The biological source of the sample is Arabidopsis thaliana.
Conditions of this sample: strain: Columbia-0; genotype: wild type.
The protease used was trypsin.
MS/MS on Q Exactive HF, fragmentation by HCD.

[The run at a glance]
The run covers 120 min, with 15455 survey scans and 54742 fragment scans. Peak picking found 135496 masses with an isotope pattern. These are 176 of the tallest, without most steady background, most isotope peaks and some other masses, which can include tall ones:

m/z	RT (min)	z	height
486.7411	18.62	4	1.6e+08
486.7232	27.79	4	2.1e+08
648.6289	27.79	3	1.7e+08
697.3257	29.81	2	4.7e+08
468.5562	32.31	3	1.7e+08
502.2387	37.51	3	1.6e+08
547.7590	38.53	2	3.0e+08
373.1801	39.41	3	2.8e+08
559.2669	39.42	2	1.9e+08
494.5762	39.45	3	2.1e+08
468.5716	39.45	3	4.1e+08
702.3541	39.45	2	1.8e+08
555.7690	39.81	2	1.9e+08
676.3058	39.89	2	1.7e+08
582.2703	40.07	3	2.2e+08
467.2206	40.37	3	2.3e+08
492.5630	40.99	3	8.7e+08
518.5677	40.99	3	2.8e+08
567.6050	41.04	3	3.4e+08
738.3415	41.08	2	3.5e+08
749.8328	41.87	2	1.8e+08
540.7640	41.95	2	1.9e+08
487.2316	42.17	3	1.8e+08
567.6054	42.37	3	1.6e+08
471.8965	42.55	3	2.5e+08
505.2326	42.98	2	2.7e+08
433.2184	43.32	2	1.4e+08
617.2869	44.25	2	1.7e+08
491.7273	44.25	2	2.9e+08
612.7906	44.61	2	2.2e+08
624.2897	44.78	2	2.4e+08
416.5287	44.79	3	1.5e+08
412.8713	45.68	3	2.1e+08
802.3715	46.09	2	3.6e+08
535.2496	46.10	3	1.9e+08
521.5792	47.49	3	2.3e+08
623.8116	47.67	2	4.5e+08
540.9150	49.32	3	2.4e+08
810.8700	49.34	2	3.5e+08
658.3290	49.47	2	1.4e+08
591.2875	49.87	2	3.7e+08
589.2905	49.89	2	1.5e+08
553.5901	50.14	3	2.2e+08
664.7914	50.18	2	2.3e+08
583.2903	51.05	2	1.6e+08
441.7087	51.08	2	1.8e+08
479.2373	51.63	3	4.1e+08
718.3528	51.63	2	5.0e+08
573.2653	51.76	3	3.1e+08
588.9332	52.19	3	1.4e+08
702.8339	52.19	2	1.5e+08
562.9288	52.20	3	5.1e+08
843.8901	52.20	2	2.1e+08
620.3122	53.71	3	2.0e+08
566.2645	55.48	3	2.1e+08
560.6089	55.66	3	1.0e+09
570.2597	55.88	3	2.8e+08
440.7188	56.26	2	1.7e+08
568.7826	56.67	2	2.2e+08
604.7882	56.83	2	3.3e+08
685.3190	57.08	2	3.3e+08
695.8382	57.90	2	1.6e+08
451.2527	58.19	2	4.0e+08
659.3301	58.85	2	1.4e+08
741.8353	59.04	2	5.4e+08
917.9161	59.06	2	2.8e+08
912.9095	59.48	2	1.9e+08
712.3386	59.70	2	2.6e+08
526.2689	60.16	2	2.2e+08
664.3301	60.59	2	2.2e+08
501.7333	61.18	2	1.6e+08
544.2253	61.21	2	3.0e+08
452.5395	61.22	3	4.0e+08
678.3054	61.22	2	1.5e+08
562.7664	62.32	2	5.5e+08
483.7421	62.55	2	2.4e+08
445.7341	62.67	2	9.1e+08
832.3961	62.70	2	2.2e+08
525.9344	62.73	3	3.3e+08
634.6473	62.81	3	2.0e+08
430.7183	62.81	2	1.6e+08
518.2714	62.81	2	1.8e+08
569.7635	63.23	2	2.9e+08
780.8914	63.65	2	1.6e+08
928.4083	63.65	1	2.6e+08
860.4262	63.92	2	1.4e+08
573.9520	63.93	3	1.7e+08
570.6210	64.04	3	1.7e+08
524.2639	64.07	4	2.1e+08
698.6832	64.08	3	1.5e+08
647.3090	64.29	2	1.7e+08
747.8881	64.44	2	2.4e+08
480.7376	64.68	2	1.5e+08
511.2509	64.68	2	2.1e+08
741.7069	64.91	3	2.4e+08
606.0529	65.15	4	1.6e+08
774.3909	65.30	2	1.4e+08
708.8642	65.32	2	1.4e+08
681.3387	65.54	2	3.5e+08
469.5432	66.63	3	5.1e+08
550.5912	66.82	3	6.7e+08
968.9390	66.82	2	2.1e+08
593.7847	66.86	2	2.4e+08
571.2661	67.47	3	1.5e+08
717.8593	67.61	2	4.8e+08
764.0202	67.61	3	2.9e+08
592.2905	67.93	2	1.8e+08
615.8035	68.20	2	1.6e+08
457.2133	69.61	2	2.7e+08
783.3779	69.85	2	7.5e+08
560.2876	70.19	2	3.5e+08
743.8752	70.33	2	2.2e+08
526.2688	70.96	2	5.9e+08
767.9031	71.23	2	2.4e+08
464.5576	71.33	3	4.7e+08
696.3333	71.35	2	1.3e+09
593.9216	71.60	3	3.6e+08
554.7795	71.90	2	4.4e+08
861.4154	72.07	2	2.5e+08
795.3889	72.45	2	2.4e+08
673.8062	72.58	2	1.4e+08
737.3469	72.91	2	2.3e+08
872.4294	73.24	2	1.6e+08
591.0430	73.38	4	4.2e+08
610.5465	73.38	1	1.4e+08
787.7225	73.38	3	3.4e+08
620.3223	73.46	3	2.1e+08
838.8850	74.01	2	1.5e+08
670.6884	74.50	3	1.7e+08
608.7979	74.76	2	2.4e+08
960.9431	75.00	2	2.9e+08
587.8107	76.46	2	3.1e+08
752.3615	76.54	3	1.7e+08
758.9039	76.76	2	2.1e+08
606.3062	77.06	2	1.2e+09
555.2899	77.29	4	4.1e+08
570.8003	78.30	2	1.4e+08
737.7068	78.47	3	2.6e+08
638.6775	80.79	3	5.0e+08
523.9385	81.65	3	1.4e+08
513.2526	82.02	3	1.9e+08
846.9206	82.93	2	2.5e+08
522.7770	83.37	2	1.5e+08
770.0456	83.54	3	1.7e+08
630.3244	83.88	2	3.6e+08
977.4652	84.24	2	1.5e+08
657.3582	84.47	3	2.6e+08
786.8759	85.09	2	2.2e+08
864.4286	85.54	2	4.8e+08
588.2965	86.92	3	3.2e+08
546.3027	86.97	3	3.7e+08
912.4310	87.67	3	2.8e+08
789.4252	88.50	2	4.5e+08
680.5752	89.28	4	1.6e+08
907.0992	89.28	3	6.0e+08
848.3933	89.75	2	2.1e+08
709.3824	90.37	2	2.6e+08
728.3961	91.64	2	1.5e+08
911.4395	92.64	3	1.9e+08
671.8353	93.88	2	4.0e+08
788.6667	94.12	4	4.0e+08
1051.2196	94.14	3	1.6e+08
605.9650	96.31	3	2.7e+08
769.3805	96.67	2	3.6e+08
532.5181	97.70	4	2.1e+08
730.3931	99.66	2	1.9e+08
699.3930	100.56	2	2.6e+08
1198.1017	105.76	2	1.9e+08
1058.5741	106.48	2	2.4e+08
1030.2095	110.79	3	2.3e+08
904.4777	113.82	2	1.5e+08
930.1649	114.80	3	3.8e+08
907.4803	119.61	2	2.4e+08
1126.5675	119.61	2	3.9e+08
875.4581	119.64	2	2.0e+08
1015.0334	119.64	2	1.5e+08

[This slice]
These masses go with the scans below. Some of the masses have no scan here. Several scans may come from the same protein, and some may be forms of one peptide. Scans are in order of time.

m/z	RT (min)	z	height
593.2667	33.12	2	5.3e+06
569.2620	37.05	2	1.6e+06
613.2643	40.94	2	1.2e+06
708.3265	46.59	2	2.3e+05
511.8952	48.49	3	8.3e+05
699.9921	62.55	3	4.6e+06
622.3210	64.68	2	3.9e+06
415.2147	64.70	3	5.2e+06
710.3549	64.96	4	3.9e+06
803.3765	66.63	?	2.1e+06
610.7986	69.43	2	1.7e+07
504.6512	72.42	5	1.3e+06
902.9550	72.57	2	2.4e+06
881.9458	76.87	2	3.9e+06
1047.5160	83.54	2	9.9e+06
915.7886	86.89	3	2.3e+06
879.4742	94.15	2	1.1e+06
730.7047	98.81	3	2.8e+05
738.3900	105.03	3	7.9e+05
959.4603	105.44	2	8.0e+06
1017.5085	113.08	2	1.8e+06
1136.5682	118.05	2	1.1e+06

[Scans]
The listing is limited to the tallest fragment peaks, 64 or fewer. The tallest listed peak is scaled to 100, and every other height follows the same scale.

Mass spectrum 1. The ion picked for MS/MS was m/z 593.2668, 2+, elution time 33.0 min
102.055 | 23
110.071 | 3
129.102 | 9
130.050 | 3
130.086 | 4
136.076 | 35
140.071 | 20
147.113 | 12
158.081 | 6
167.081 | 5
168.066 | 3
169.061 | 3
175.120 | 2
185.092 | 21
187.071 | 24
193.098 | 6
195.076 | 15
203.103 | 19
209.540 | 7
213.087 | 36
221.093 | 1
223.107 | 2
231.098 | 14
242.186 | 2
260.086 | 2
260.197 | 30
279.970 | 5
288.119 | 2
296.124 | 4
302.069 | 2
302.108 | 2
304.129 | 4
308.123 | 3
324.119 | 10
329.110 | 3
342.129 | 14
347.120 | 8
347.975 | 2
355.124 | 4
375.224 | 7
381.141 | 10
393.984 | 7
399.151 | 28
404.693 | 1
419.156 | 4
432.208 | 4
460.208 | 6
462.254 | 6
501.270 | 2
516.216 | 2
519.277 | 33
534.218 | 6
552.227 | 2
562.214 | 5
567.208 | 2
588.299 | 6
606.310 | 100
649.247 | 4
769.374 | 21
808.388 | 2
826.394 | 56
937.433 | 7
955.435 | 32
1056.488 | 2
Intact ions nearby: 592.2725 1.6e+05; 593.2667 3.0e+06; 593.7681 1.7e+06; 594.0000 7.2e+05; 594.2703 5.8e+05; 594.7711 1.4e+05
Proposed peptide: ETEGYSGSDLK
Conf.: high
Could also be: none
Fragment annotation:
| m/z | ion |
|---|---|
| 102.06 | a1 |
| 129.10 | y1-18 |
| 130.09 | y1-17 |
| 136.08 | immonium Y |
| 147.11 | y1 |
| 169.06 | int. EG-18 |
| 187.07 | int. EG |
| 193.10 | int. GY-28 |
| 203.10 | a2 |
| 213.09 | b2-18 |
| 221.09 | int. GY |
| 231.10 | b2 |
| 242.19 | y2-18 |
| 260.09 | int. GSD |
| 260.20 | y2 |
| 288.12 | int. TEG |
| 308.12 | int. GYS |
| 342.13 | b3-18 |
| 347.12 | int. SGSD |
| 375.22 | y3 |
| 399.15 | b4-18 |
| 404.69 | y8-18(2+) |
| 462.25 | y4 |
| 501.27 | y5-18 |
| 519.28 | y5 |
| 562.21 | b5-18 |
| 588.30 | y6-18 |
| 606.31 | y6 |
| 649.25 | b6-18 |
| 769.37 | y7 |
| 808.39 | y8-18 |
| 826.39 | y8 |
| 937.43 | y9-18 |
| 955.44 | y9 |
| 1056.49 | y10 |

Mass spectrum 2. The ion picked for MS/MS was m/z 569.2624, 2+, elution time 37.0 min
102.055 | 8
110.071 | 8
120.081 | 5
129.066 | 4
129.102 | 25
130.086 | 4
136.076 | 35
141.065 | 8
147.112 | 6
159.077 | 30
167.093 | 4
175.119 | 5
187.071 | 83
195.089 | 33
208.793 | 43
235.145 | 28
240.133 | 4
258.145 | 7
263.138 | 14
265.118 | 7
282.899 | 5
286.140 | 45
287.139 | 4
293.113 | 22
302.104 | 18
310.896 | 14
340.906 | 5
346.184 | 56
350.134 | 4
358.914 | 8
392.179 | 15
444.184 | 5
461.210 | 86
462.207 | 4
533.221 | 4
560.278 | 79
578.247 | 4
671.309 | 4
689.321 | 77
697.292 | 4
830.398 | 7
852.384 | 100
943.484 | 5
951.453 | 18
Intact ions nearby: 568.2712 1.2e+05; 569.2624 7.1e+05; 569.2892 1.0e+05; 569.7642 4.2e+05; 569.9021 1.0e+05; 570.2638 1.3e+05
Proposed peptide: GEVYEVN(+0.98)GNR
Conf.: high
Could also be: none
Fragment annotation:
| m/z | ion |
|---|---|
| 102.06 | immonium E |
| 136.08 | immonium Y |
| 159.08 | a2 |
| 175.12 | y1 |
| 187.07 | b2 |
| 235.15 | int. VY-28 |
| 258.15 | a3 |
| 263.14 | int. VY |
| 265.12 | int. YE-28 |
| 286.14 | b3 |
| 293.11 | int. YE |
| 346.18 | y3 |
| 392.18 | int. EVY |
| 444.18 | y4-17 |
| 461.21 | y4 |
| 560.28 | y5 |
| 578.25 | b5 |
| 671.31 | y6-18 |
| 689.32 | y6 |
| 852.38 | y7 |
| 951.45 | y8 |

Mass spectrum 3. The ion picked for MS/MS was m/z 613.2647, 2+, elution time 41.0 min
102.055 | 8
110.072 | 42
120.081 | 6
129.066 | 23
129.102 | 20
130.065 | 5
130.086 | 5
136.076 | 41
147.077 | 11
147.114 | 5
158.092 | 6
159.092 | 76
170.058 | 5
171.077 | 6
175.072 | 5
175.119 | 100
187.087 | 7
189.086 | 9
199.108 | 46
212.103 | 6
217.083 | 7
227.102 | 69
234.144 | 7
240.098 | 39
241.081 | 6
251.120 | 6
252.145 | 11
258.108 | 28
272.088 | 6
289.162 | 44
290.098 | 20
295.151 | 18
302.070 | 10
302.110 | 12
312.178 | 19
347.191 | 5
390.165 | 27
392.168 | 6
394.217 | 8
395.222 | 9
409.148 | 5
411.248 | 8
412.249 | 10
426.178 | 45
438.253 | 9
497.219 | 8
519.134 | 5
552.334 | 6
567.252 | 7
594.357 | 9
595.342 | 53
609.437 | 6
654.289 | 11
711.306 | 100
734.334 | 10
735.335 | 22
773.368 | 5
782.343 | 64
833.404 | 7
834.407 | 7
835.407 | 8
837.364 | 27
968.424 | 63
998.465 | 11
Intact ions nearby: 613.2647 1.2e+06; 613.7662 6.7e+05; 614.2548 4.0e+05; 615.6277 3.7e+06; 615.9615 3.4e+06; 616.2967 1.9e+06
Proposed peptide: EQWAGSYDNR
Conf.: high
Could also be: none
Fragment annotation:
| m/z | ion |
|---|---|
| 102.06 | a1 |
| 129.07 | int. AG |
| 136.08 | immonium Y |
| 158.09 | y1-17 |
| 159.09 | immonium W |
| 175.12 | y1 |
| 240.10 | b2-18 |
| 241.08 | b2-17 |
| 258.11 | b2 |
| 289.16 | y2 |
| 426.18 | b3-18 |
| 497.22 | b4-18 |
| 567.25 | y4 |
| 654.29 | y5 |
| 711.31 | y6 |
| 782.34 | y7 |
| 968.42 | y8 |

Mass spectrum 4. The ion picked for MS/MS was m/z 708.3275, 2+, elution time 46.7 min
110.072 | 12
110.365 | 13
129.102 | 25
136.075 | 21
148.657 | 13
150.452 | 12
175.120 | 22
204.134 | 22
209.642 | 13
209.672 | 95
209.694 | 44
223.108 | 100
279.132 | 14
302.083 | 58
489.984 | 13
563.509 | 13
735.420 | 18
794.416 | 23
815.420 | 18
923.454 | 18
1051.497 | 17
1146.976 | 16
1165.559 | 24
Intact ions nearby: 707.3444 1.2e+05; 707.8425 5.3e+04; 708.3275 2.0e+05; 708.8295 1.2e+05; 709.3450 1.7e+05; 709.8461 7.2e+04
Proposed peptide: SYNGAEYNDVVGK
Conf.: fairly high
Could also be: none
Fragment annotation:
| m/z | ion |
|---|---|
| 129.10 | y1-18 |
| 136.08 | immonium Y |
| 204.13 | y2 |
| 223.11 | a2 |
| 794.42 | y7 |
| 923.45 | y8 |
| 1051.50 | y10 |
| 1165.56 | y11 |

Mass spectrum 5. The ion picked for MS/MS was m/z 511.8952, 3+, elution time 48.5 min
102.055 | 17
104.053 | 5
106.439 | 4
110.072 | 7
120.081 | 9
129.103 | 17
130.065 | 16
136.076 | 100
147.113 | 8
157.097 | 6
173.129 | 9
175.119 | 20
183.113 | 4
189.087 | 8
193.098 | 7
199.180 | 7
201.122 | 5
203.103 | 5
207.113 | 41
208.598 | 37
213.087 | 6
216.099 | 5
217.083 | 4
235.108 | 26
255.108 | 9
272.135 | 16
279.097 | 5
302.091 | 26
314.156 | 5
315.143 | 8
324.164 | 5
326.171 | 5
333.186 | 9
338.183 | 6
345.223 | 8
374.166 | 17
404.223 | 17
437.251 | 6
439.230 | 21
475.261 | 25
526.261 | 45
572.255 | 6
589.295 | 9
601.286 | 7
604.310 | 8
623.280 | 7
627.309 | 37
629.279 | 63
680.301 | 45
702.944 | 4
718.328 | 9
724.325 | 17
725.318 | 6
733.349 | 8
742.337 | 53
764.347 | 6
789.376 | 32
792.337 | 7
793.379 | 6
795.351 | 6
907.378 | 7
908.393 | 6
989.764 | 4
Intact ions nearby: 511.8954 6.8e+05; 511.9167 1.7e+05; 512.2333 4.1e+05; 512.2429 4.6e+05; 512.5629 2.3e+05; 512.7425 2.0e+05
Proposed peptide: DRWNGYDTSTYR
Conf.: high
Could also be: none
Fragment annotation:
| m/z | ion |
|---|---|
| 136.08 | immonium Y |
| 175.12 | y1 |
| 189.09 | int. TS |
| 217.08 | int. DT |
| 255.11 | b2-17 |
| 272.14 | b2 |
| 279.10 | int. YD |
| 314.16 | y5(2+) |
| 315.14 | b5(2+) |
| 338.18 | y2 |
| 439.23 | y3 |
| 526.26 | y4 |
| 572.26 | b4 |
| 601.29 | a5 |
| 627.31 | y5 |
| 629.28 | b5 |
| 724.33 | y6-18 |
| 742.34 | y6 |
| 764.35 | a6 |
| 792.34 | b6 |

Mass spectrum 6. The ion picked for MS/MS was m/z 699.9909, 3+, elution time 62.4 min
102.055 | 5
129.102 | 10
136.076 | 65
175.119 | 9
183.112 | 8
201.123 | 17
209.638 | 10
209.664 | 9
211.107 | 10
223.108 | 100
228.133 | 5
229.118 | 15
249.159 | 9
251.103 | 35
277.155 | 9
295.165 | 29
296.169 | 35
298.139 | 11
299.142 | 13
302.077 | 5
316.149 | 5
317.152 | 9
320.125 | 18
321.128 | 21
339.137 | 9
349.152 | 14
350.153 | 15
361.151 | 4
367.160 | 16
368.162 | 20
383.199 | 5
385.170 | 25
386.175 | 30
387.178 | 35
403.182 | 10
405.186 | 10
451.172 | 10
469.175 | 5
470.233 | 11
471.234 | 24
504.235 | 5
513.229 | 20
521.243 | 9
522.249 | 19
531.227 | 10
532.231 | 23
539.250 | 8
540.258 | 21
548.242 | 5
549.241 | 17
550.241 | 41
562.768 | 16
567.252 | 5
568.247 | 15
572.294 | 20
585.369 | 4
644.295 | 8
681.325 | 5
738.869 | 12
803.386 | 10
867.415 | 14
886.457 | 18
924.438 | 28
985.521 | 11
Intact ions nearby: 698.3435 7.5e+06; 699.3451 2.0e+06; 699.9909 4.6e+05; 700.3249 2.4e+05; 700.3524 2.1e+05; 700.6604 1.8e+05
Proposed peptide: SYNGAEYNDVVGKEPNWR
Conf.: fairly high
Could also be: none
Fragment annotation:
| m/z | ion |
|---|---|
| 102.06 | immonium E |
| 136.08 | immonium Y |
| 175.12 | y1 |
| 223.11 | a2 |
| 251.10 | b2 |
| 572.29 | y4 |
| 738.87 | y12(2+) |
| 803.39 | y13(2+) |
| 867.42 | y15(2+) |
| 886.46 | y7 |
| 924.44 | y16(2+) |
| 985.52 | y8 |

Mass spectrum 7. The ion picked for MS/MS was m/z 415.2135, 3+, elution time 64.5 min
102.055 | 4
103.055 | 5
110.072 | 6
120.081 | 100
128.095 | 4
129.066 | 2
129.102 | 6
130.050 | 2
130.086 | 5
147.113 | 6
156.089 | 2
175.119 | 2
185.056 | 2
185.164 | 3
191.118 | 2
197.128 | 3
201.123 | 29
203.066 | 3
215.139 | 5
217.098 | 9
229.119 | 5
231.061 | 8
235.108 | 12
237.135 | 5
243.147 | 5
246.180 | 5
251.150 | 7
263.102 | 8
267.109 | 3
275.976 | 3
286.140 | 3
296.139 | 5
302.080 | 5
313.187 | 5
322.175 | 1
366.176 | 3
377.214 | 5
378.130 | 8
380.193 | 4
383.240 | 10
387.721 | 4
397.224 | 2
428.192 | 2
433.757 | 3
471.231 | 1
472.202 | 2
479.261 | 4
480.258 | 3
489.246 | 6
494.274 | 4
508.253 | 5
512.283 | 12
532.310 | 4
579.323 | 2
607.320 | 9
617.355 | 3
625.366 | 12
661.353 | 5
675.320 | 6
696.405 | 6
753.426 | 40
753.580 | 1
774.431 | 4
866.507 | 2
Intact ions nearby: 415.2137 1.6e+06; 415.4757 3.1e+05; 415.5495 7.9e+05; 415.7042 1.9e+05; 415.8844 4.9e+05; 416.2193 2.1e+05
Proposed peptide: FDDIGALEHVK
Conf.: high
Could also be: none
Fragment annotation:
| m/z | ion |
|---|---|
| 102.06 | immonium E |
| 110.07 | immonium H |
| 120.08 | immonium F |
| 129.07 | int. GA |
| 129.10 | y1-18 |
| 130.09 | y1-17 |
| 147.11 | y1 |
| 201.12 | int. DI-28 |
| 203.07 | int. DD-28 |
| 229.12 | int. DI |
| 231.06 | int. DD |
| 235.11 | a2 |
| 237.14 | int. HV |
| 246.18 | y2 |
| 263.10 | b2 |
| 267.11 | int. EH |
| 286.14 | int. DIG |
| 313.19 | y5(2+) |
| 366.18 | int. EHV |
| 377.21 | y7(2+) |
| 378.13 | b3 |
| 380.19 | int. LEH |
| 383.24 | y3 |
| 433.76 | y8(2+) |
| 479.26 | int. LEHV |
| 494.27 | y4-18 |
| 512.28 | y4 |
| 625.37 | y5 |
| 696.41 | y6 |
| 753.43 | y7 |
| 866.51 | y8 |

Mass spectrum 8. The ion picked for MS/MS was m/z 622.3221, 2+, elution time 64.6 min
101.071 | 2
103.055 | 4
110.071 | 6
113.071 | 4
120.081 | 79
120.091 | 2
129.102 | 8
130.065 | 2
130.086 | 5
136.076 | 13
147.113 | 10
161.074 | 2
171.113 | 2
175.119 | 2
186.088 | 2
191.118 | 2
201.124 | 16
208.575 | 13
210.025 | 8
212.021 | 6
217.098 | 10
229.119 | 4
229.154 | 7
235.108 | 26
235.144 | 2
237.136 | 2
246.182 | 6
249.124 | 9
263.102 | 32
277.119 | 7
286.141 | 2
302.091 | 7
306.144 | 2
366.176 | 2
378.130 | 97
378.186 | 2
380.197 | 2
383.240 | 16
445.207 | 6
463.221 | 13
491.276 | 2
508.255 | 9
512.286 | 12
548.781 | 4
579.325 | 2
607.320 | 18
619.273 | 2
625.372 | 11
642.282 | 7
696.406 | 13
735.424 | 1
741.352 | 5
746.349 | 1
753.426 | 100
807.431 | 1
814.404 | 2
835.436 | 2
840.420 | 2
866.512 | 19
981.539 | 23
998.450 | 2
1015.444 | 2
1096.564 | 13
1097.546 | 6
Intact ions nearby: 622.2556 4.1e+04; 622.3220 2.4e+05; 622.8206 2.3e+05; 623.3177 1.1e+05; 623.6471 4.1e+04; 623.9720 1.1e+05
The same neutral mass as scan 7, in a different charge state and at about the same time. Shared peaks include that scan's y1, y2, y3, y4, y5, y6, y7 and y8.
Proposed peptide: FDDIGALEHVK
Conf.: high
Could also be: none
Fragment annotation:
| m/z | ion |
|---|---|
| 110.07 | immonium H |
| 120.08 | immonium F |
| 129.10 | y1-18 |
| 130.09 | y1-17 |
| 147.11 | y1 |
| 171.11 | int. IG |
| 201.12 | int. DI-28 |
| 229.12 | int. DI |
| 229.15 | y2-17 |
| 235.11 | a2 |
| 237.14 | int. HV |
| 246.18 | y2 |
| 263.10 | b2 |
| 286.14 | int. DIG |
| 366.18 | int. EHV |
| 378.13 | b3 |
| 383.24 | y3 |
| 491.28 | y9(2+) |
| 512.29 | y4 |
| 548.78 | y10(2+) |
| 619.27 | b6 |
| 625.37 | y5 |
| 696.41 | y6 |
| 753.43 | y7 |
| 866.51 | y8 |
| 981.54 | y9 |
| 998.45 | b9 |
| 1096.56 | y10 |

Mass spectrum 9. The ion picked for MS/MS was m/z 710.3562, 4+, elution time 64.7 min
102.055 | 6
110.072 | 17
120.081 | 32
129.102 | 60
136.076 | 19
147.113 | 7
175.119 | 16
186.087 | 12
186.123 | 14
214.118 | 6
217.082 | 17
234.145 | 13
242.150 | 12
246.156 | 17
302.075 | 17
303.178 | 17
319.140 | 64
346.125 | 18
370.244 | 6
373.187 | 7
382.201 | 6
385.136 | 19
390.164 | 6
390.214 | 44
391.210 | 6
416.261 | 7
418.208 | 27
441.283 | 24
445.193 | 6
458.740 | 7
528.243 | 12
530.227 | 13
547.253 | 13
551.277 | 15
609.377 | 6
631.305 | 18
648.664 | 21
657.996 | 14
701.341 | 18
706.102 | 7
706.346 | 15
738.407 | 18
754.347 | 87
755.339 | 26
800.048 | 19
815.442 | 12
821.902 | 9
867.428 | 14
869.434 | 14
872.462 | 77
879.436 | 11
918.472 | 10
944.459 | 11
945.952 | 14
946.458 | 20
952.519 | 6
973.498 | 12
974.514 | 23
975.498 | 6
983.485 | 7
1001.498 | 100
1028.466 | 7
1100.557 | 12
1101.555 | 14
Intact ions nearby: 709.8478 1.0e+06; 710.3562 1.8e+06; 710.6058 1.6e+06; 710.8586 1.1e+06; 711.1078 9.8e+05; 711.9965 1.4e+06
Proposed peptide: KAGLAPAEVDEDGKEINPHIPEYMSK
Conf.: high
Could also be: none
Fragment annotation:
| m/z | ion |
|---|---|
| 102.06 | immonium E |
| 110.07 | immonium H |
| 120.08 | b3-18(2+) |
| 129.10 | y1-18 |
| 136.08 | immonium Y |
| 147.11 | y1 |
| 234.15 | y2 |
| 242.15 | int. AGL |
| 370.24 | b4 |
| 390.16 | int. PEY |
| 441.28 | b5 |
| 528.24 | y4 |
| 551.28 | y9(2+) |
| 609.38 | b7 |
| 658.00 | b19(3+) |
| 706.10 | parent-17(4+) |
| 738.41 | b8 |
| 754.35 | y6 |
| 800.05 | y21(3+) |
| 821.90 | y14(2+) |
| 867.43 | y7 |
| 869.43 | b17(2+) |
| 879.44 | y15(2+) |
| 952.52 | b10 |
| 1101.56 | y9 |

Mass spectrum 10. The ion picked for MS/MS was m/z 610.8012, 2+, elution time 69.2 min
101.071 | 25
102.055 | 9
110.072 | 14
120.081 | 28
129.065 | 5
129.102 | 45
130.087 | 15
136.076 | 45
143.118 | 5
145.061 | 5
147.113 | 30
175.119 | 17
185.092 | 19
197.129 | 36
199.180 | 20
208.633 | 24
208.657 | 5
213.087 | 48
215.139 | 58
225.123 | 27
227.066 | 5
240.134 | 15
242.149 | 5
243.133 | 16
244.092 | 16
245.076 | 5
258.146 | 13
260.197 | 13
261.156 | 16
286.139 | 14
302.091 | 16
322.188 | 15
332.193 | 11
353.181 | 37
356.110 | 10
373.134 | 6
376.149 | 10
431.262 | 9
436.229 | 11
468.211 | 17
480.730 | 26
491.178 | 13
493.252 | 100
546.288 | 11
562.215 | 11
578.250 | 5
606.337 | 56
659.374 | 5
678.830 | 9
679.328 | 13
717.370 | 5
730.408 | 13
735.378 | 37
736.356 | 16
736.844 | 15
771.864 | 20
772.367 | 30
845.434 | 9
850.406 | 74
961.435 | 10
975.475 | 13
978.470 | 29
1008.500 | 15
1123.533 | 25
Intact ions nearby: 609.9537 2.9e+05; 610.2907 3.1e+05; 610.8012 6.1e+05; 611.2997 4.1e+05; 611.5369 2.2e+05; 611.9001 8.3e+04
Proposed peptide: ELQDELGNFR
Conf.: high
Could also be: none
Fragment annotation:
| m/z | ion |
|---|---|
| 101.07 | immonium Q |
| 102.06 | a1 |
| 120.08 | immonium F |
| 175.12 | y1 |
| 215.14 | a2 |
| 225.12 | b2-18 |
| 227.07 | int. DE-18 |
| 242.15 | int. LQ |
| 243.13 | b2 |
| 244.09 | int. QD |
| 245.08 | int. DE |
| 322.19 | y2 |
| 353.18 | b3-18 |
| 373.13 | int. QDE |
| 436.23 | y3 |
| 468.21 | b4-18 |
| 480.73 | y8-18(2+) |
| 493.25 | y4 |
| 606.34 | y5 |
| 717.37 | y6-18 |
| 735.38 | y6 |
| 850.41 | y7 |
| 961.44 | y8-17 |
| 978.47 | y8 |

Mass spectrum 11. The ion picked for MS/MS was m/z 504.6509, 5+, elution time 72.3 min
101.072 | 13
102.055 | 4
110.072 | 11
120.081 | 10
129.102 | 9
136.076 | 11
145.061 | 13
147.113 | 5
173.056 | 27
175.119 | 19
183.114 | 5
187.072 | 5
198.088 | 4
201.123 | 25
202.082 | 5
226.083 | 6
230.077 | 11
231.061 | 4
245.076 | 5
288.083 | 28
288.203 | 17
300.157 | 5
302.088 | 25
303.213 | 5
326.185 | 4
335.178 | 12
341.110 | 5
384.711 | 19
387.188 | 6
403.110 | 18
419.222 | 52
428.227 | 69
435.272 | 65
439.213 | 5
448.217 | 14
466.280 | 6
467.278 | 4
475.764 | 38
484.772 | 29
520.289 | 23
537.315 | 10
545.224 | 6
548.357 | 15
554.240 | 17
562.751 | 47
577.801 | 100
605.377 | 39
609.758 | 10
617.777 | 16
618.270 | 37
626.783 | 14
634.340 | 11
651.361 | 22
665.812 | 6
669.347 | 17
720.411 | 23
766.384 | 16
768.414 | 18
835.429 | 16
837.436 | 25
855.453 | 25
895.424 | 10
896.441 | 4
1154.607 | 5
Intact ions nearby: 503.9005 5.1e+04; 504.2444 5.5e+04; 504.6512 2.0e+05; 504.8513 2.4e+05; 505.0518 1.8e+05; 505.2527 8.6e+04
Proposed peptide: HRVFEVSLADLQNDEDNAYRK
Conf.: high
Could also be: none
Fragment annotation:
| m/z | ion |
|---|---|
| 101.07 | immonium Q |
| 102.06 | immonium E |
| 110.07 | immonium H |
| 120.08 | immonium F |
| 129.10 | y1-18 |
| 136.08 | immonium Y |
| 147.11 | y1 |
| 183.11 | int. SL-18 |
| 187.07 | int. AD |
| 201.12 | int. SL |
| 202.08 | int. ND-28 |
| 230.08 | int. ND |
| 245.08 | int. DE |
| 300.16 | int. LAD |
| 303.21 | y2 |
| 326.19 | y5(2+) |
| 335.18 | b5(2+) |
| 384.71 | b6(2+) |
| 387.19 | int. SLAD |
| 419.22 | b7-18(2+) |
| 428.23 | b7(2+) |
| 439.21 | y7-18(2+) |
| 448.22 | y7(2+) |
| 466.28 | y3 |
| 475.76 | b8-18(2+) |
| 484.77 | b8(2+) |
| 520.29 | b9(2+) |
| 537.32 | y4 |
| 554.24 | y9-17(2+) |
| 562.75 | y9(2+) |
| 577.80 | b10(2+) |
| 617.78 | y10-18(2+) |
| 618.27 | y10-17(2+) |
| 626.78 | y10(2+) |
| 634.34 | b11(2+) |
| 651.36 | y5 |
| 669.35 | b5 |
| 766.38 | y6 |
| 768.41 | b6 |
| 837.44 | b7-18 |
| 855.45 | b7 |
| 895.42 | y7 |
| 1154.61 | b10 |

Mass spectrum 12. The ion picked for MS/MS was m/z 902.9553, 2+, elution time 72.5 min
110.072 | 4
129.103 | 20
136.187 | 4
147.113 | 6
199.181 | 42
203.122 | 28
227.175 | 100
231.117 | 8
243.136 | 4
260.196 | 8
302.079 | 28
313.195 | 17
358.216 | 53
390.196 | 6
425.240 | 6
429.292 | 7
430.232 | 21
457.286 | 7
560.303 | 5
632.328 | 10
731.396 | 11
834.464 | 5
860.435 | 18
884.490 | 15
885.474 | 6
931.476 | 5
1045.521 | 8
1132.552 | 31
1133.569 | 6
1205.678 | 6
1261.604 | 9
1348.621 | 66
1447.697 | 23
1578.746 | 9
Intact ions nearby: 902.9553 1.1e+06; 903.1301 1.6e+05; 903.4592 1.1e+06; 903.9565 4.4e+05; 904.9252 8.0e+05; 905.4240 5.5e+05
Proposed peptide: LIMVSESNAEVNEELK
Conf.: high
Could also be: none
Fragment annotation:
| m/z | ion |
|---|---|
| 129.10 | y1-18 |
| 147.11 | y1 |
| 199.18 | a2 |
| 203.12 | int. MV-28 |
| 227.18 | b2 |
| 231.12 | int. MV |
| 243.14 | int. EL |
| 260.20 | y2 |
| 358.22 | b3 |
| 429.29 | a4 |
| 457.29 | b4 |
| 632.33 | y5 |
| 731.40 | y6 |
| 860.44 | y7 |
| 931.48 | y8 |
| 1045.52 | y9 |
| 1132.55 | y10 |
| 1261.60 | y11 |
| 1348.62 | y12 |
| 1447.70 | y13 |
| 1578.75 | y14 |

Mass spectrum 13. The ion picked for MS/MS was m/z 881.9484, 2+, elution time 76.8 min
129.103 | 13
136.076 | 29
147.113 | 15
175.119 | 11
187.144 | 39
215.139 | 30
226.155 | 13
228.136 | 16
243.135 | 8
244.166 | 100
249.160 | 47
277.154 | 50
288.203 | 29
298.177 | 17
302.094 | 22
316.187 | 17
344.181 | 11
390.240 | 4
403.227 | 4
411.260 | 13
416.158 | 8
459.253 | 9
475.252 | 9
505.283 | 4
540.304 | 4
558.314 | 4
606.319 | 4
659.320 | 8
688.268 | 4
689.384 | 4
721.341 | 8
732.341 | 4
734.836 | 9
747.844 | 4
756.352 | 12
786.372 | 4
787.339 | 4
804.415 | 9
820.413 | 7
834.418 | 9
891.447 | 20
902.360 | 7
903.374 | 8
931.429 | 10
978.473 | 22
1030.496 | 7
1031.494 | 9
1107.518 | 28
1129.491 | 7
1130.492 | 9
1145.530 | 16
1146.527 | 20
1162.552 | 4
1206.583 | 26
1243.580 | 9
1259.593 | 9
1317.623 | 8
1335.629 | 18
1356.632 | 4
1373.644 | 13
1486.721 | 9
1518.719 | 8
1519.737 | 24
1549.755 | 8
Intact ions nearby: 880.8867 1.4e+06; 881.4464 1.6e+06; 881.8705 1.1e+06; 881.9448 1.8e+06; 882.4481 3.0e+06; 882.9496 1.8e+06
Proposed peptide: YLLNLDVNSAHYDPK picked at isotope +1
Conf.: fairly high
Could also be: YLLN(+0.98)LDVNSAHYDPK - very low
Fragment annotation (best match):
| m/z | ion |
|---|---|
| 129.10 | y1-18 |
| 136.08 | immonium Y |
| 147.11 | y1 |
| 226.16 | y2-18 |
| 244.17 | y2 |
| 249.16 | a2 |
| 277.15 | b2 |
| 390.24 | b3 |
| 416.16 | int. HYD |
| 659.32 | y5 |
| 931.43 | y8 |
| 1030.50 | y9 |
| 1031.49 | y9 iso1 |
| 1145.53 | y10 |
| 1146.53 | y10 iso1 |
| 1518.72 | b13 |
Probable co-eluting peptide: TITLEVQSSDTIDNVK [z=2] - b2 215.14, b3 316.19, y4 475.25, b5 558.31, y6 689.38, y7 804.42, y8 891.45, y9 978.47

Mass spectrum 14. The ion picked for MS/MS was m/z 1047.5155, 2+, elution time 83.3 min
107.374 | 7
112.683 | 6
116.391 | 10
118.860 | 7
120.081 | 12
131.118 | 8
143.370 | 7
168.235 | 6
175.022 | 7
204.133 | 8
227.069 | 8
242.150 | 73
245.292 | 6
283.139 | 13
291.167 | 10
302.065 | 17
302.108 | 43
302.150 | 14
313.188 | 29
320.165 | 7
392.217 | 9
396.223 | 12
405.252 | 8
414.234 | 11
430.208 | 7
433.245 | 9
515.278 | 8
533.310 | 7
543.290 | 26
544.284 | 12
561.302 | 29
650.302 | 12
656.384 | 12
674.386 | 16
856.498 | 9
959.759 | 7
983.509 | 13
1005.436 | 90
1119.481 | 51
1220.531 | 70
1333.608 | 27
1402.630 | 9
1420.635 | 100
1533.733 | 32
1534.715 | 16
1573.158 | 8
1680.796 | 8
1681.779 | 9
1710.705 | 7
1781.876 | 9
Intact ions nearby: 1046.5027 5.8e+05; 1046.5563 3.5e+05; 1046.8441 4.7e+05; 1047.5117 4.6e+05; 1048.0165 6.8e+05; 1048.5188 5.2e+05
Proposed peptide: LQATFISLTNPEEEETGSK
Conf.: high
Could also be: none
Fragment annotation:
| m/z | ion |
|---|---|
| 120.08 | immonium F |
| 242.15 | b2 |
| 291.17 | y3 |
| 313.19 | b3 |
| 392.22 | y4 |
| 396.22 | b4-18 |
| 414.23 | b4 |
| 433.25 | int. ATFI |
| 533.31 | a5 |
| 543.29 | b5-18 |
| 544.28 | b5-17 |
| 561.30 | b5 |
| 650.30 | y6 |
| 656.38 | b6-18 |
| 674.39 | b6 |
| 856.50 | b8-18 |
| 1005.44 | y9 |
| 1119.48 | y10 |
| 1220.53 | y11 |
| 1333.61 | y12 |
| 1402.63 | y13-18 |
| 1420.64 | y13 |
| 1533.73 | y14 |
| 1680.80 | y15 |

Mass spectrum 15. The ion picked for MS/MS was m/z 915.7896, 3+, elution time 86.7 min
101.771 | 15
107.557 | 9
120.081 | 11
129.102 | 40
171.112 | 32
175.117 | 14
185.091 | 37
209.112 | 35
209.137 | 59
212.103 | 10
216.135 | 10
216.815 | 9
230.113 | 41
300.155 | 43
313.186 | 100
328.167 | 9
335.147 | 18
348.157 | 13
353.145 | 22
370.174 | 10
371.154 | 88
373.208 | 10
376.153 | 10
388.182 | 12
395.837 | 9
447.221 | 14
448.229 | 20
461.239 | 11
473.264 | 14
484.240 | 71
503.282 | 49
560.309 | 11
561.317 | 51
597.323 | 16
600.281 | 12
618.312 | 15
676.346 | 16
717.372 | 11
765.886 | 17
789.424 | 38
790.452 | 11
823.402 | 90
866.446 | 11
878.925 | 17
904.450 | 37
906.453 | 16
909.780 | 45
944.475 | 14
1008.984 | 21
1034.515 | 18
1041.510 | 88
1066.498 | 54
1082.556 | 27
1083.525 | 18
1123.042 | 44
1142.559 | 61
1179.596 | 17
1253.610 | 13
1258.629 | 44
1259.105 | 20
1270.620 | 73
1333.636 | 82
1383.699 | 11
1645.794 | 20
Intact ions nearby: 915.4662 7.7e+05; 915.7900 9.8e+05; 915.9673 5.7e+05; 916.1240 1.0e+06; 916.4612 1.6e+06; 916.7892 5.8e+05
Proposed peptide: QTSALLDELEPSKPSDSMVVDNELK
Conf.: high
Could also be: none
Fragment annotation:
| m/z | ion |
|---|---|
| 129.10 | y1-18 |
| 185.09 | int. PS |
| 212.10 | b2-18 |
| 216.14 | int. SK |
| 230.11 | b2 |
| 313.19 | int. PSK |
| 370.17 | b4-18 |
| 371.15 | b4-17 |
| 373.21 | int. TSAL |
| 388.18 | b4 |
| 484.24 | b5-17 |
| 503.28 | y4 |
| 597.32 | b6-17 |
| 618.31 | y5 |
| 717.37 | y6 |
| 765.89 | y14-18(2+) |
| 823.40 | y15(2+) |
| 878.93 | y16-18(2+) |
| 909.78 | parent-18(3+) |
| 944.48 | y17(2+) |
| 1008.98 | y18(2+) |
| 1034.52 | y9 |
| 1066.50 | y19(2+) |
| 1082.56 | b10-18 |
| 1083.53 | b10-17 |
| 1123.04 | y20(2+) |
| 1179.60 | y21(2+) |
| 1258.63 | y23(2+) |
| 1333.64 | y12 |
| 1645.79 | y15 |
Probable co-eluting peptide: VAEFLQTHDLDLIC(+57.02)R [z=2] - b2 171.11, y1 175.12, b3 300.16, y2 335.15, b4 447.22, y3 448.23, b5 560.31, y4 561.32, y5 676.35, y6 789.42, y7 904.45, y8 1041.51, y9 1142.56, y10 1270.62, y11 1383.70

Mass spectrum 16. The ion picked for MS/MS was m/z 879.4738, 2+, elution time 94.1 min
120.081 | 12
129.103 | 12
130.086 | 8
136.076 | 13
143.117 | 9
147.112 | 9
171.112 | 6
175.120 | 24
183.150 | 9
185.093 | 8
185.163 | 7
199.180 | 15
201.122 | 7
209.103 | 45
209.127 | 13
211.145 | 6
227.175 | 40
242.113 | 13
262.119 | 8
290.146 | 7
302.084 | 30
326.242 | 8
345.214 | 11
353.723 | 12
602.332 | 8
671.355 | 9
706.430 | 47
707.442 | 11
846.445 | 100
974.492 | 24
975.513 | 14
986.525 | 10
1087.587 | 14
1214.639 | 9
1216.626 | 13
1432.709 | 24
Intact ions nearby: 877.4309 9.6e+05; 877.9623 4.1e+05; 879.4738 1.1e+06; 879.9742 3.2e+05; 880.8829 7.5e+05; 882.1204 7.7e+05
Proposed peptide: LLVSEELQPFGEQLR
Conf.: high
Could also be: none
Fragment annotation:
| m/z | ion |
|---|---|
| 120.08 | immonium F |
| 175.12 | y1 |
| 199.18 | a2 |
| 227.18 | b2 |
| 326.24 | b3 |
| 602.33 | y5 |
| 671.36 | b6 |
| 846.45 | y7 |
| 974.49 | y8 |
| 1087.59 | y9 |
| 1216.63 | y10 |
| 1432.71 | y12 |

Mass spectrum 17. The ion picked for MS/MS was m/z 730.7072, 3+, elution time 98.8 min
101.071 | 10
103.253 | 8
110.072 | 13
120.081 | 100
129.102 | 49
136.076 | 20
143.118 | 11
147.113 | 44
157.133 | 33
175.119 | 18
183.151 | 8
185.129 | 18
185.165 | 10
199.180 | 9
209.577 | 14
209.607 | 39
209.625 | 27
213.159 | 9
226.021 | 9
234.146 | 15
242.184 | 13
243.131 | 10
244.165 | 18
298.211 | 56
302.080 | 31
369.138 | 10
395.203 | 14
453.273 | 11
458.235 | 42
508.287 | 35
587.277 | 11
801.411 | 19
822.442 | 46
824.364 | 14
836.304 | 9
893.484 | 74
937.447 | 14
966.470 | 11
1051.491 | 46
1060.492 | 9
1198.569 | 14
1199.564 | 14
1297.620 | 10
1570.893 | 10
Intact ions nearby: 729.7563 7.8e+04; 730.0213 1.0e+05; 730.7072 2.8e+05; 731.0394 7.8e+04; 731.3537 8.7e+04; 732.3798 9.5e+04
Proposed peptide: RDFYNGAIGGFVAGASVLGYR
Conf.: fairly high
Could also be: none
Fragment annotation:
| m/z | ion |
|---|---|
| 120.08 | immonium F |
| 136.08 | immonium Y |
| 157.13 | int. AI-28 |
| 175.12 | y1 |
| 185.13 | int. AI |
| 185.17 | int. VL-28 |
| 213.16 | int. VL |
| 395.20 | y3 |
| 508.29 | y4 |
| 822.44 | y8 |
| 824.36 | b7 |
| 893.48 | y9 |
| 937.45 | b8 |
| 1051.49 | b10 |
| 1198.57 | b11 |
| 1199.56 | b11 iso1 |
| 1297.62 | b12 |

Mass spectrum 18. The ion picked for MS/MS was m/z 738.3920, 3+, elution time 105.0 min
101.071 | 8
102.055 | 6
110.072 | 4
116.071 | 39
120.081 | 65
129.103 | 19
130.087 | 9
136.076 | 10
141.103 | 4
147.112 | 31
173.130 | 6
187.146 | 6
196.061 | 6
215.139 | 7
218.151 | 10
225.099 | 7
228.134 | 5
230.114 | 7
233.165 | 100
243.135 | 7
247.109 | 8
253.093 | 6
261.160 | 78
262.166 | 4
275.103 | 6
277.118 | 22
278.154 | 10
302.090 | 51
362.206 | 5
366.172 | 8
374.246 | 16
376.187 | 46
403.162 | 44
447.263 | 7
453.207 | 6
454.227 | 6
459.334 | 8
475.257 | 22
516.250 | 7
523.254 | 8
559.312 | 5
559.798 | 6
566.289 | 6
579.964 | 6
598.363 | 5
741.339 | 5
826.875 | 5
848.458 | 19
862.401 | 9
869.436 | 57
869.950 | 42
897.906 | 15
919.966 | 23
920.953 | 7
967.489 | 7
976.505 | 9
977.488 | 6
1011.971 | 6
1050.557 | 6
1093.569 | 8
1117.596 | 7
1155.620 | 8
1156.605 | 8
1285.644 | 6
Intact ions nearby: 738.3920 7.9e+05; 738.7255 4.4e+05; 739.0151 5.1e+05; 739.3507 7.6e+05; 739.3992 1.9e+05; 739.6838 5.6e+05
Proposed peptide: IFLTPENLETGFEFDKLAK picked at isotope +1
Conf.: fairly high
Could also be: none
Fragment annotation:
| m/z | ion |
|---|---|
| 102.06 | immonium E |
| 120.08 | immonium F |
| 129.10 | y1-18 |
| 130.09 | y1-17 |
| 147.11 | y1 |
| 187.15 | int. LT-28 |
| 215.14 | int. LT |
| 218.15 | y2 |
| 228.13 | int. NL |
| 233.17 | a2 |
| 243.14 | int. LE |
| 261.16 | b2 |
| 277.12 | int. FE |
| 362.21 | int. FLT |
| 374.25 | b3 |
| 459.33 | y4 |
| 869.44 | y15(2+) |
| 919.97 | y16(2+) |
| 967.49 | y17-18(2+) |
| 976.51 | y17(2+) |
| 1155.62 | y10 |

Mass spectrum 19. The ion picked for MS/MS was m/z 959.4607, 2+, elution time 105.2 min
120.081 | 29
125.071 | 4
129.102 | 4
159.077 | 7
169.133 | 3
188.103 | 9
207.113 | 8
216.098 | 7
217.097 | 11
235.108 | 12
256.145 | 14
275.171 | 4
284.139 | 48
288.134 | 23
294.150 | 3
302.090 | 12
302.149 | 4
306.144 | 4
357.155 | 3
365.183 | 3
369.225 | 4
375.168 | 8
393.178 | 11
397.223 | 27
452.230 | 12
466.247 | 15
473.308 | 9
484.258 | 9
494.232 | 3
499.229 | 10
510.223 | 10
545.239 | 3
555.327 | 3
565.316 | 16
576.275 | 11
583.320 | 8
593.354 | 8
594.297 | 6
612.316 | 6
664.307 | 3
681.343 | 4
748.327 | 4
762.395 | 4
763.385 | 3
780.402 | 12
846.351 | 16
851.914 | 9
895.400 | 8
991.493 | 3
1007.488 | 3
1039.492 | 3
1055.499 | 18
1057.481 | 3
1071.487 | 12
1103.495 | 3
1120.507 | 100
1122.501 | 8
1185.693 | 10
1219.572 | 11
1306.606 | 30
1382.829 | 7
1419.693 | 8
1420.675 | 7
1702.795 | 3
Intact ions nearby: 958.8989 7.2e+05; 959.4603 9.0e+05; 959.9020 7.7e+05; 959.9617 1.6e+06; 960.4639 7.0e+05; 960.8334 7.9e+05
Proposed peptide: NTPWLSVPQFGDWDQK
Conf.: high
Could also be: none
Fragment annotation:
| m/z | ion |
|---|---|
| 120.08 | immonium F |
| 129.10 | y1-18 |
| 188.10 | a2 |
| 216.10 | b2 |
| 256.15 | int. PW-28 |
| 275.17 | y2 |
| 284.14 | int. PW |
| 397.22 | int. PWL |
| 484.26 | int. PWLS |
| 499.23 | b4 |
| 545.24 | int. PQFGD |
| 576.28 | y4 |
| 583.32 | int. PWLSV |
| 594.30 | b5-18 |
| 612.32 | b5 |
| 681.34 | b6-18 |
| 748.33 | y6 |
| 780.40 | b7-18 |
| 851.91 | y14(2+) |
| 895.40 | y7 |
| 1120.51 | y9 |
| 1219.57 | y10 |
| 1306.61 | y11 |
| 1419.69 | y12 |

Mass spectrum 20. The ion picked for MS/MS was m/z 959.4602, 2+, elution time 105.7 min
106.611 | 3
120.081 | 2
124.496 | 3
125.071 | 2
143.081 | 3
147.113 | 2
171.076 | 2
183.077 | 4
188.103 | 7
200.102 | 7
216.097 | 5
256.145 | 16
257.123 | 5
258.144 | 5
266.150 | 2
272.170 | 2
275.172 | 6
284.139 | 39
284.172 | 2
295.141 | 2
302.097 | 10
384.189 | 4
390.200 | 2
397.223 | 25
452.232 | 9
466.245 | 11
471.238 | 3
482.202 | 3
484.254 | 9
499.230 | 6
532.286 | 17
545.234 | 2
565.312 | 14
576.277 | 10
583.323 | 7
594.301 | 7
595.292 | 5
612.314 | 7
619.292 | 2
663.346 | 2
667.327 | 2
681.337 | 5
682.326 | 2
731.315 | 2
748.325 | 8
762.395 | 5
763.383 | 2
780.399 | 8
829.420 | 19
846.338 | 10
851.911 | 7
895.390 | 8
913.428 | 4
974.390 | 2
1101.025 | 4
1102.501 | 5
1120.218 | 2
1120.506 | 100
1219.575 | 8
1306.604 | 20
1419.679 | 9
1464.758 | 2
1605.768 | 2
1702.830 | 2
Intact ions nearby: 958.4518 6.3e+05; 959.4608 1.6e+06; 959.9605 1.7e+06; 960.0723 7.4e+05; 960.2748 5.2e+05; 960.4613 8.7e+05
Same precursor as scan 19. The peaks in common include scan 19's y4, y6, y7, y9, y10, y11, y12 and y14(2+).
Proposed peptide: NTPWLSVPQFGDWDQK
Conf.: high
Could also be: none
Fragment annotation:
| m/z | ion |
|---|---|
| 120.08 | immonium F |
| 147.11 | y1 |
| 188.10 | a2 |
| 216.10 | b2 |
| 256.15 | int. PW-28 |
| 258.14 | y2-17 |
| 275.17 | y2 |
| 284.14 | int. PW |
| 295.14 | b3-18 |
| 390.20 | y3 |
| 397.22 | int. PWL |
| 471.24 | a4 |
| 482.20 | b4-17 |
| 484.25 | int. PWLS |
| 499.23 | b4 |
| 545.23 | int. PQFGD |
| 576.28 | y4 |
| 583.32 | int. PWLSV |
| 594.30 | b5-18 |
| 595.29 | b5-17 |
| 612.31 | b5 |
| 681.34 | b6-18 |
| 682.33 | b6-17 |
| 731.32 | int. PQFGDW |
| 748.33 | y6 |
| 780.40 | b7-18 |
| 851.91 | y14(2+) |
| 895.39 | y7 |
| 1102.50 | y9-18 |
| 1120.51 | y9 |
| 1219.58 | y10 |
| 1306.60 | y11 |
| 1419.68 | y12 |
| 1605.77 | y13 |
| 1702.83 | y14 |

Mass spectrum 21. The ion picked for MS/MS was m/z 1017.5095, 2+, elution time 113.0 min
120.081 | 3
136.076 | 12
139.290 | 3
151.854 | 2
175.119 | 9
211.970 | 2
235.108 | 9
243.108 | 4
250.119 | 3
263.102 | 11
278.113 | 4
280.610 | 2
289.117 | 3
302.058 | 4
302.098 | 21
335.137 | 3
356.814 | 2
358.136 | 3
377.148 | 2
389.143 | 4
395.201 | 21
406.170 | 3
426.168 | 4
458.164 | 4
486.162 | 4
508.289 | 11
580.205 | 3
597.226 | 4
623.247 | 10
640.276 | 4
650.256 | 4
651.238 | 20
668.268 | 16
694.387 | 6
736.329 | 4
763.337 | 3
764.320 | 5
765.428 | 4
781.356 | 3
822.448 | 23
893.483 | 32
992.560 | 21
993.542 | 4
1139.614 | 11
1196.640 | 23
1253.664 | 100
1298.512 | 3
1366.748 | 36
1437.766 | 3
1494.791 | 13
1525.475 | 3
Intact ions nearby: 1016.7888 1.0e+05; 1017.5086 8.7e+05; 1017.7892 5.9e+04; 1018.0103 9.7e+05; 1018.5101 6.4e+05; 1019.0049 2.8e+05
Relative to scan 17, this peptide measures about 156.10 Da lighter. The peaks in common include scan 17's y1, y3, y4, y8 and y9. Shifted by that mass: that scan's b7 to 668.27 (b6 here), b8 to 781.36 (b7 here).
Proposed peptide: DFYNGAIGGFVAGASVLGYR
Conf.: high
Could also be: none
Fragment annotation:
| m/z | ion |
|---|---|
| 120.08 | immonium F |
| 136.08 | immonium Y |
| 175.12 | y1 |
| 235.11 | a2 |
| 243.11 | int. NGA |
| 250.12 | int. YN-28 |
| 263.10 | b2 |
| 278.11 | int. YN |
| 335.14 | int. YNG |
| 395.20 | y3 |
| 406.17 | int. YNGA |
| 426.17 | b3 |
| 508.29 | y4 |
| 580.21 | b5-17 |
| 597.23 | b5 |
| 640.28 | a6 |
| 650.26 | b6-18 |
| 651.24 | b6-17 |
| 668.27 | b6 |
| 694.39 | y6 |
| 763.34 | b7-18 |
| 764.32 | b7-17 |
| 765.43 | y7 |
| 781.36 | b7 |
| 822.45 | y8 |
| 893.48 | y9 |
| 992.56 | y10 |
| 1139.61 | y11 |
| 1196.64 | y12 |
| 1253.66 | y13 |
| 1366.75 | y14 |
| 1437.77 | y15 |
| 1494.79 | y16 |

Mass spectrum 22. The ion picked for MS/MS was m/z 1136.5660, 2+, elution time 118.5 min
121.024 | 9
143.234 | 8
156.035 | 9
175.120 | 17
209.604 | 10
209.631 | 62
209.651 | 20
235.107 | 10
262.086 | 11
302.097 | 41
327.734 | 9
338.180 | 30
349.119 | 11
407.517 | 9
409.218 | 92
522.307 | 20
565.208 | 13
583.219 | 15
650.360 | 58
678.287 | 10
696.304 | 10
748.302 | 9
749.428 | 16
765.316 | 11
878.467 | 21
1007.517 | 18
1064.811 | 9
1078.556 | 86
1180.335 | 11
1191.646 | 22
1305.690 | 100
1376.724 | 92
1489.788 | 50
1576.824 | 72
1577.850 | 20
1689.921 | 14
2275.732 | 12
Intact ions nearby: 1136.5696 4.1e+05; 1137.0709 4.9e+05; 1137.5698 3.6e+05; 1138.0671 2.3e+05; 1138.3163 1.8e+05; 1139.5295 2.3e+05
Proposed peptide: SFSNM(+15.99)LSLANLAEEVQIAYR
Conf.: high
Could also be: none
Fragment annotation:
| m/z | ion |
|---|---|
| 175.12 | y1 |
| 235.11 | b2 |
| 262.09 | int. NM(+15.99) |
| 338.18 | y2 |
| 349.12 | int. SNM(+15.99) |
| 409.22 | y3 |
| 522.31 | y4 |
| 565.21 | b5-18 |
| 583.22 | b5 |
| 650.36 | y5 |
| 678.29 | b6-18 |
| 696.30 | b6 |
| 749.43 | y6 |
| 765.32 | b7-18 |
| 878.47 | y7 |
| 1007.52 | y8 |
| 1078.56 | y9 |
| 1191.65 | y10 |
| 1305.69 | y11 |
| 1376.72 | y12 |
| 1489.79 | y13 |
| 1576.82 | y14 |
| 1689.92 | y15 |

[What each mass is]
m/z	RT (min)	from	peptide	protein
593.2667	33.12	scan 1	ETEGYSGSDLK	P-loop containing nucleoside triphosphate hydrolases superfamily protein (F4JCC9)
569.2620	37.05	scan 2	GEVYEVN(+0.98)GNR	P-loop containing nucleoside triphosphate hydrolases superfamily protein (F4JCC9)
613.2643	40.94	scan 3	EQWAGSYDNR	FPA
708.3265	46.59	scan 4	SYNGAEYNDVVGK	FPA
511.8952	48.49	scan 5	DRWNGYDTSTYR	SMP2
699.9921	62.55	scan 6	SYNGAEYNDVVGKEPNWR	FPA
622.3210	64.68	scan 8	FDDIGALEHVK	P-loop containing nucleoside triphosphate hydrolases superfamily protein (F4JCC9)
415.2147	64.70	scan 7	FDDIGALEHVK	P-loop containing nucleoside triphosphate hydrolases superfamily protein (F4JCC9)
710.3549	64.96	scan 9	KAGLAPAEVDEDGKEINPHIPEYMSK	SMP2
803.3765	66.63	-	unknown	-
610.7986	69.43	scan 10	ELQDELGNFR	WIT1
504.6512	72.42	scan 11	HRVFEVSLADLQNDEDNAYRK	RPS3AB
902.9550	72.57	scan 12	LIMVSESNAEVNEELK	WIT1
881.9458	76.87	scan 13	YLLNLDVNSAHYDPK picked at isotope +1	SMP2 (or a close relative)
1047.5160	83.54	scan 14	LQATFISLTNPEEEETGSK	WIT1
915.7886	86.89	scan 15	QTSALLDELEPSKPSDSMVVDNELK	PIE1
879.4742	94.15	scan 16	LLVSEELQPFGEQLR	PPC2
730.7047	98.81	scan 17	RDFYNGAIGGFVAGASVLGYR	OEP163
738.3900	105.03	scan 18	IFLTPENLETGFEFDKLAK picked at isotope +1	P-loop containing nucleoside triphosphate hydrolases superfamily protein (F4JCC9)
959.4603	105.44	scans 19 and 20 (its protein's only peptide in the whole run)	NTPWLSVPQFGDWDQK	RIN4 pathogenic type III effector avirulence factor Avr cleavage site domain-containing protein (A0A178U8D0) (rests on one peptide)
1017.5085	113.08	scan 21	DFYNGAIGGFVAGASVLGYR	OEP163
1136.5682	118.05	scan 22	SFSNM(+15.99)LSLANLAEEVQIAYR	PPC2

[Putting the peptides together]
- Scans 1, 2, 7, 8 and 18: 4 peptides of P-loop containing nucleoside triphosphate hydrolases superfamily protein (At3g19740, F4JCC9). These scans cover residues 387-396, 703-713 and 885-914 of its 993 residues.
- Scans 3, 4 and 6: 3 peptides of Flowering time control protein FPA (FPA, Q8LPQ9). These scans cover residues 172-181 and 333-350 of its 901 residues.
- Scans 5, 9 and 13: 3 peptides of Pre-mRNA-splicing factor SLU7-B (SMP2, O23174). These scans cover residues 25-50, 143-154 and 247-261 of its 536 residues. 1 of the peptides could also come from a close relative.
- Scans 10, 12 and 14: 3 peptides of WPP domain-interacting tail-anchored protein 1 (WIT1, Q8L7E5). These scans cover residues 449-458, 530-545 and 645-663 of its 703 residues.
- Scans 16 and 22: 2 peptides of Phosphoenolpyruvate carboxylase 2 (PPC2, Q5GM68). These scans cover residues 97-116 and 840-854 of its 963 residues.
- Scans 17 and 21: 2 peptides of Outer envelope pore protein 16-3, chloroplastic/mitochondrial (OEP163, O48528). These scans cover residues 90-110 of its 159 residues.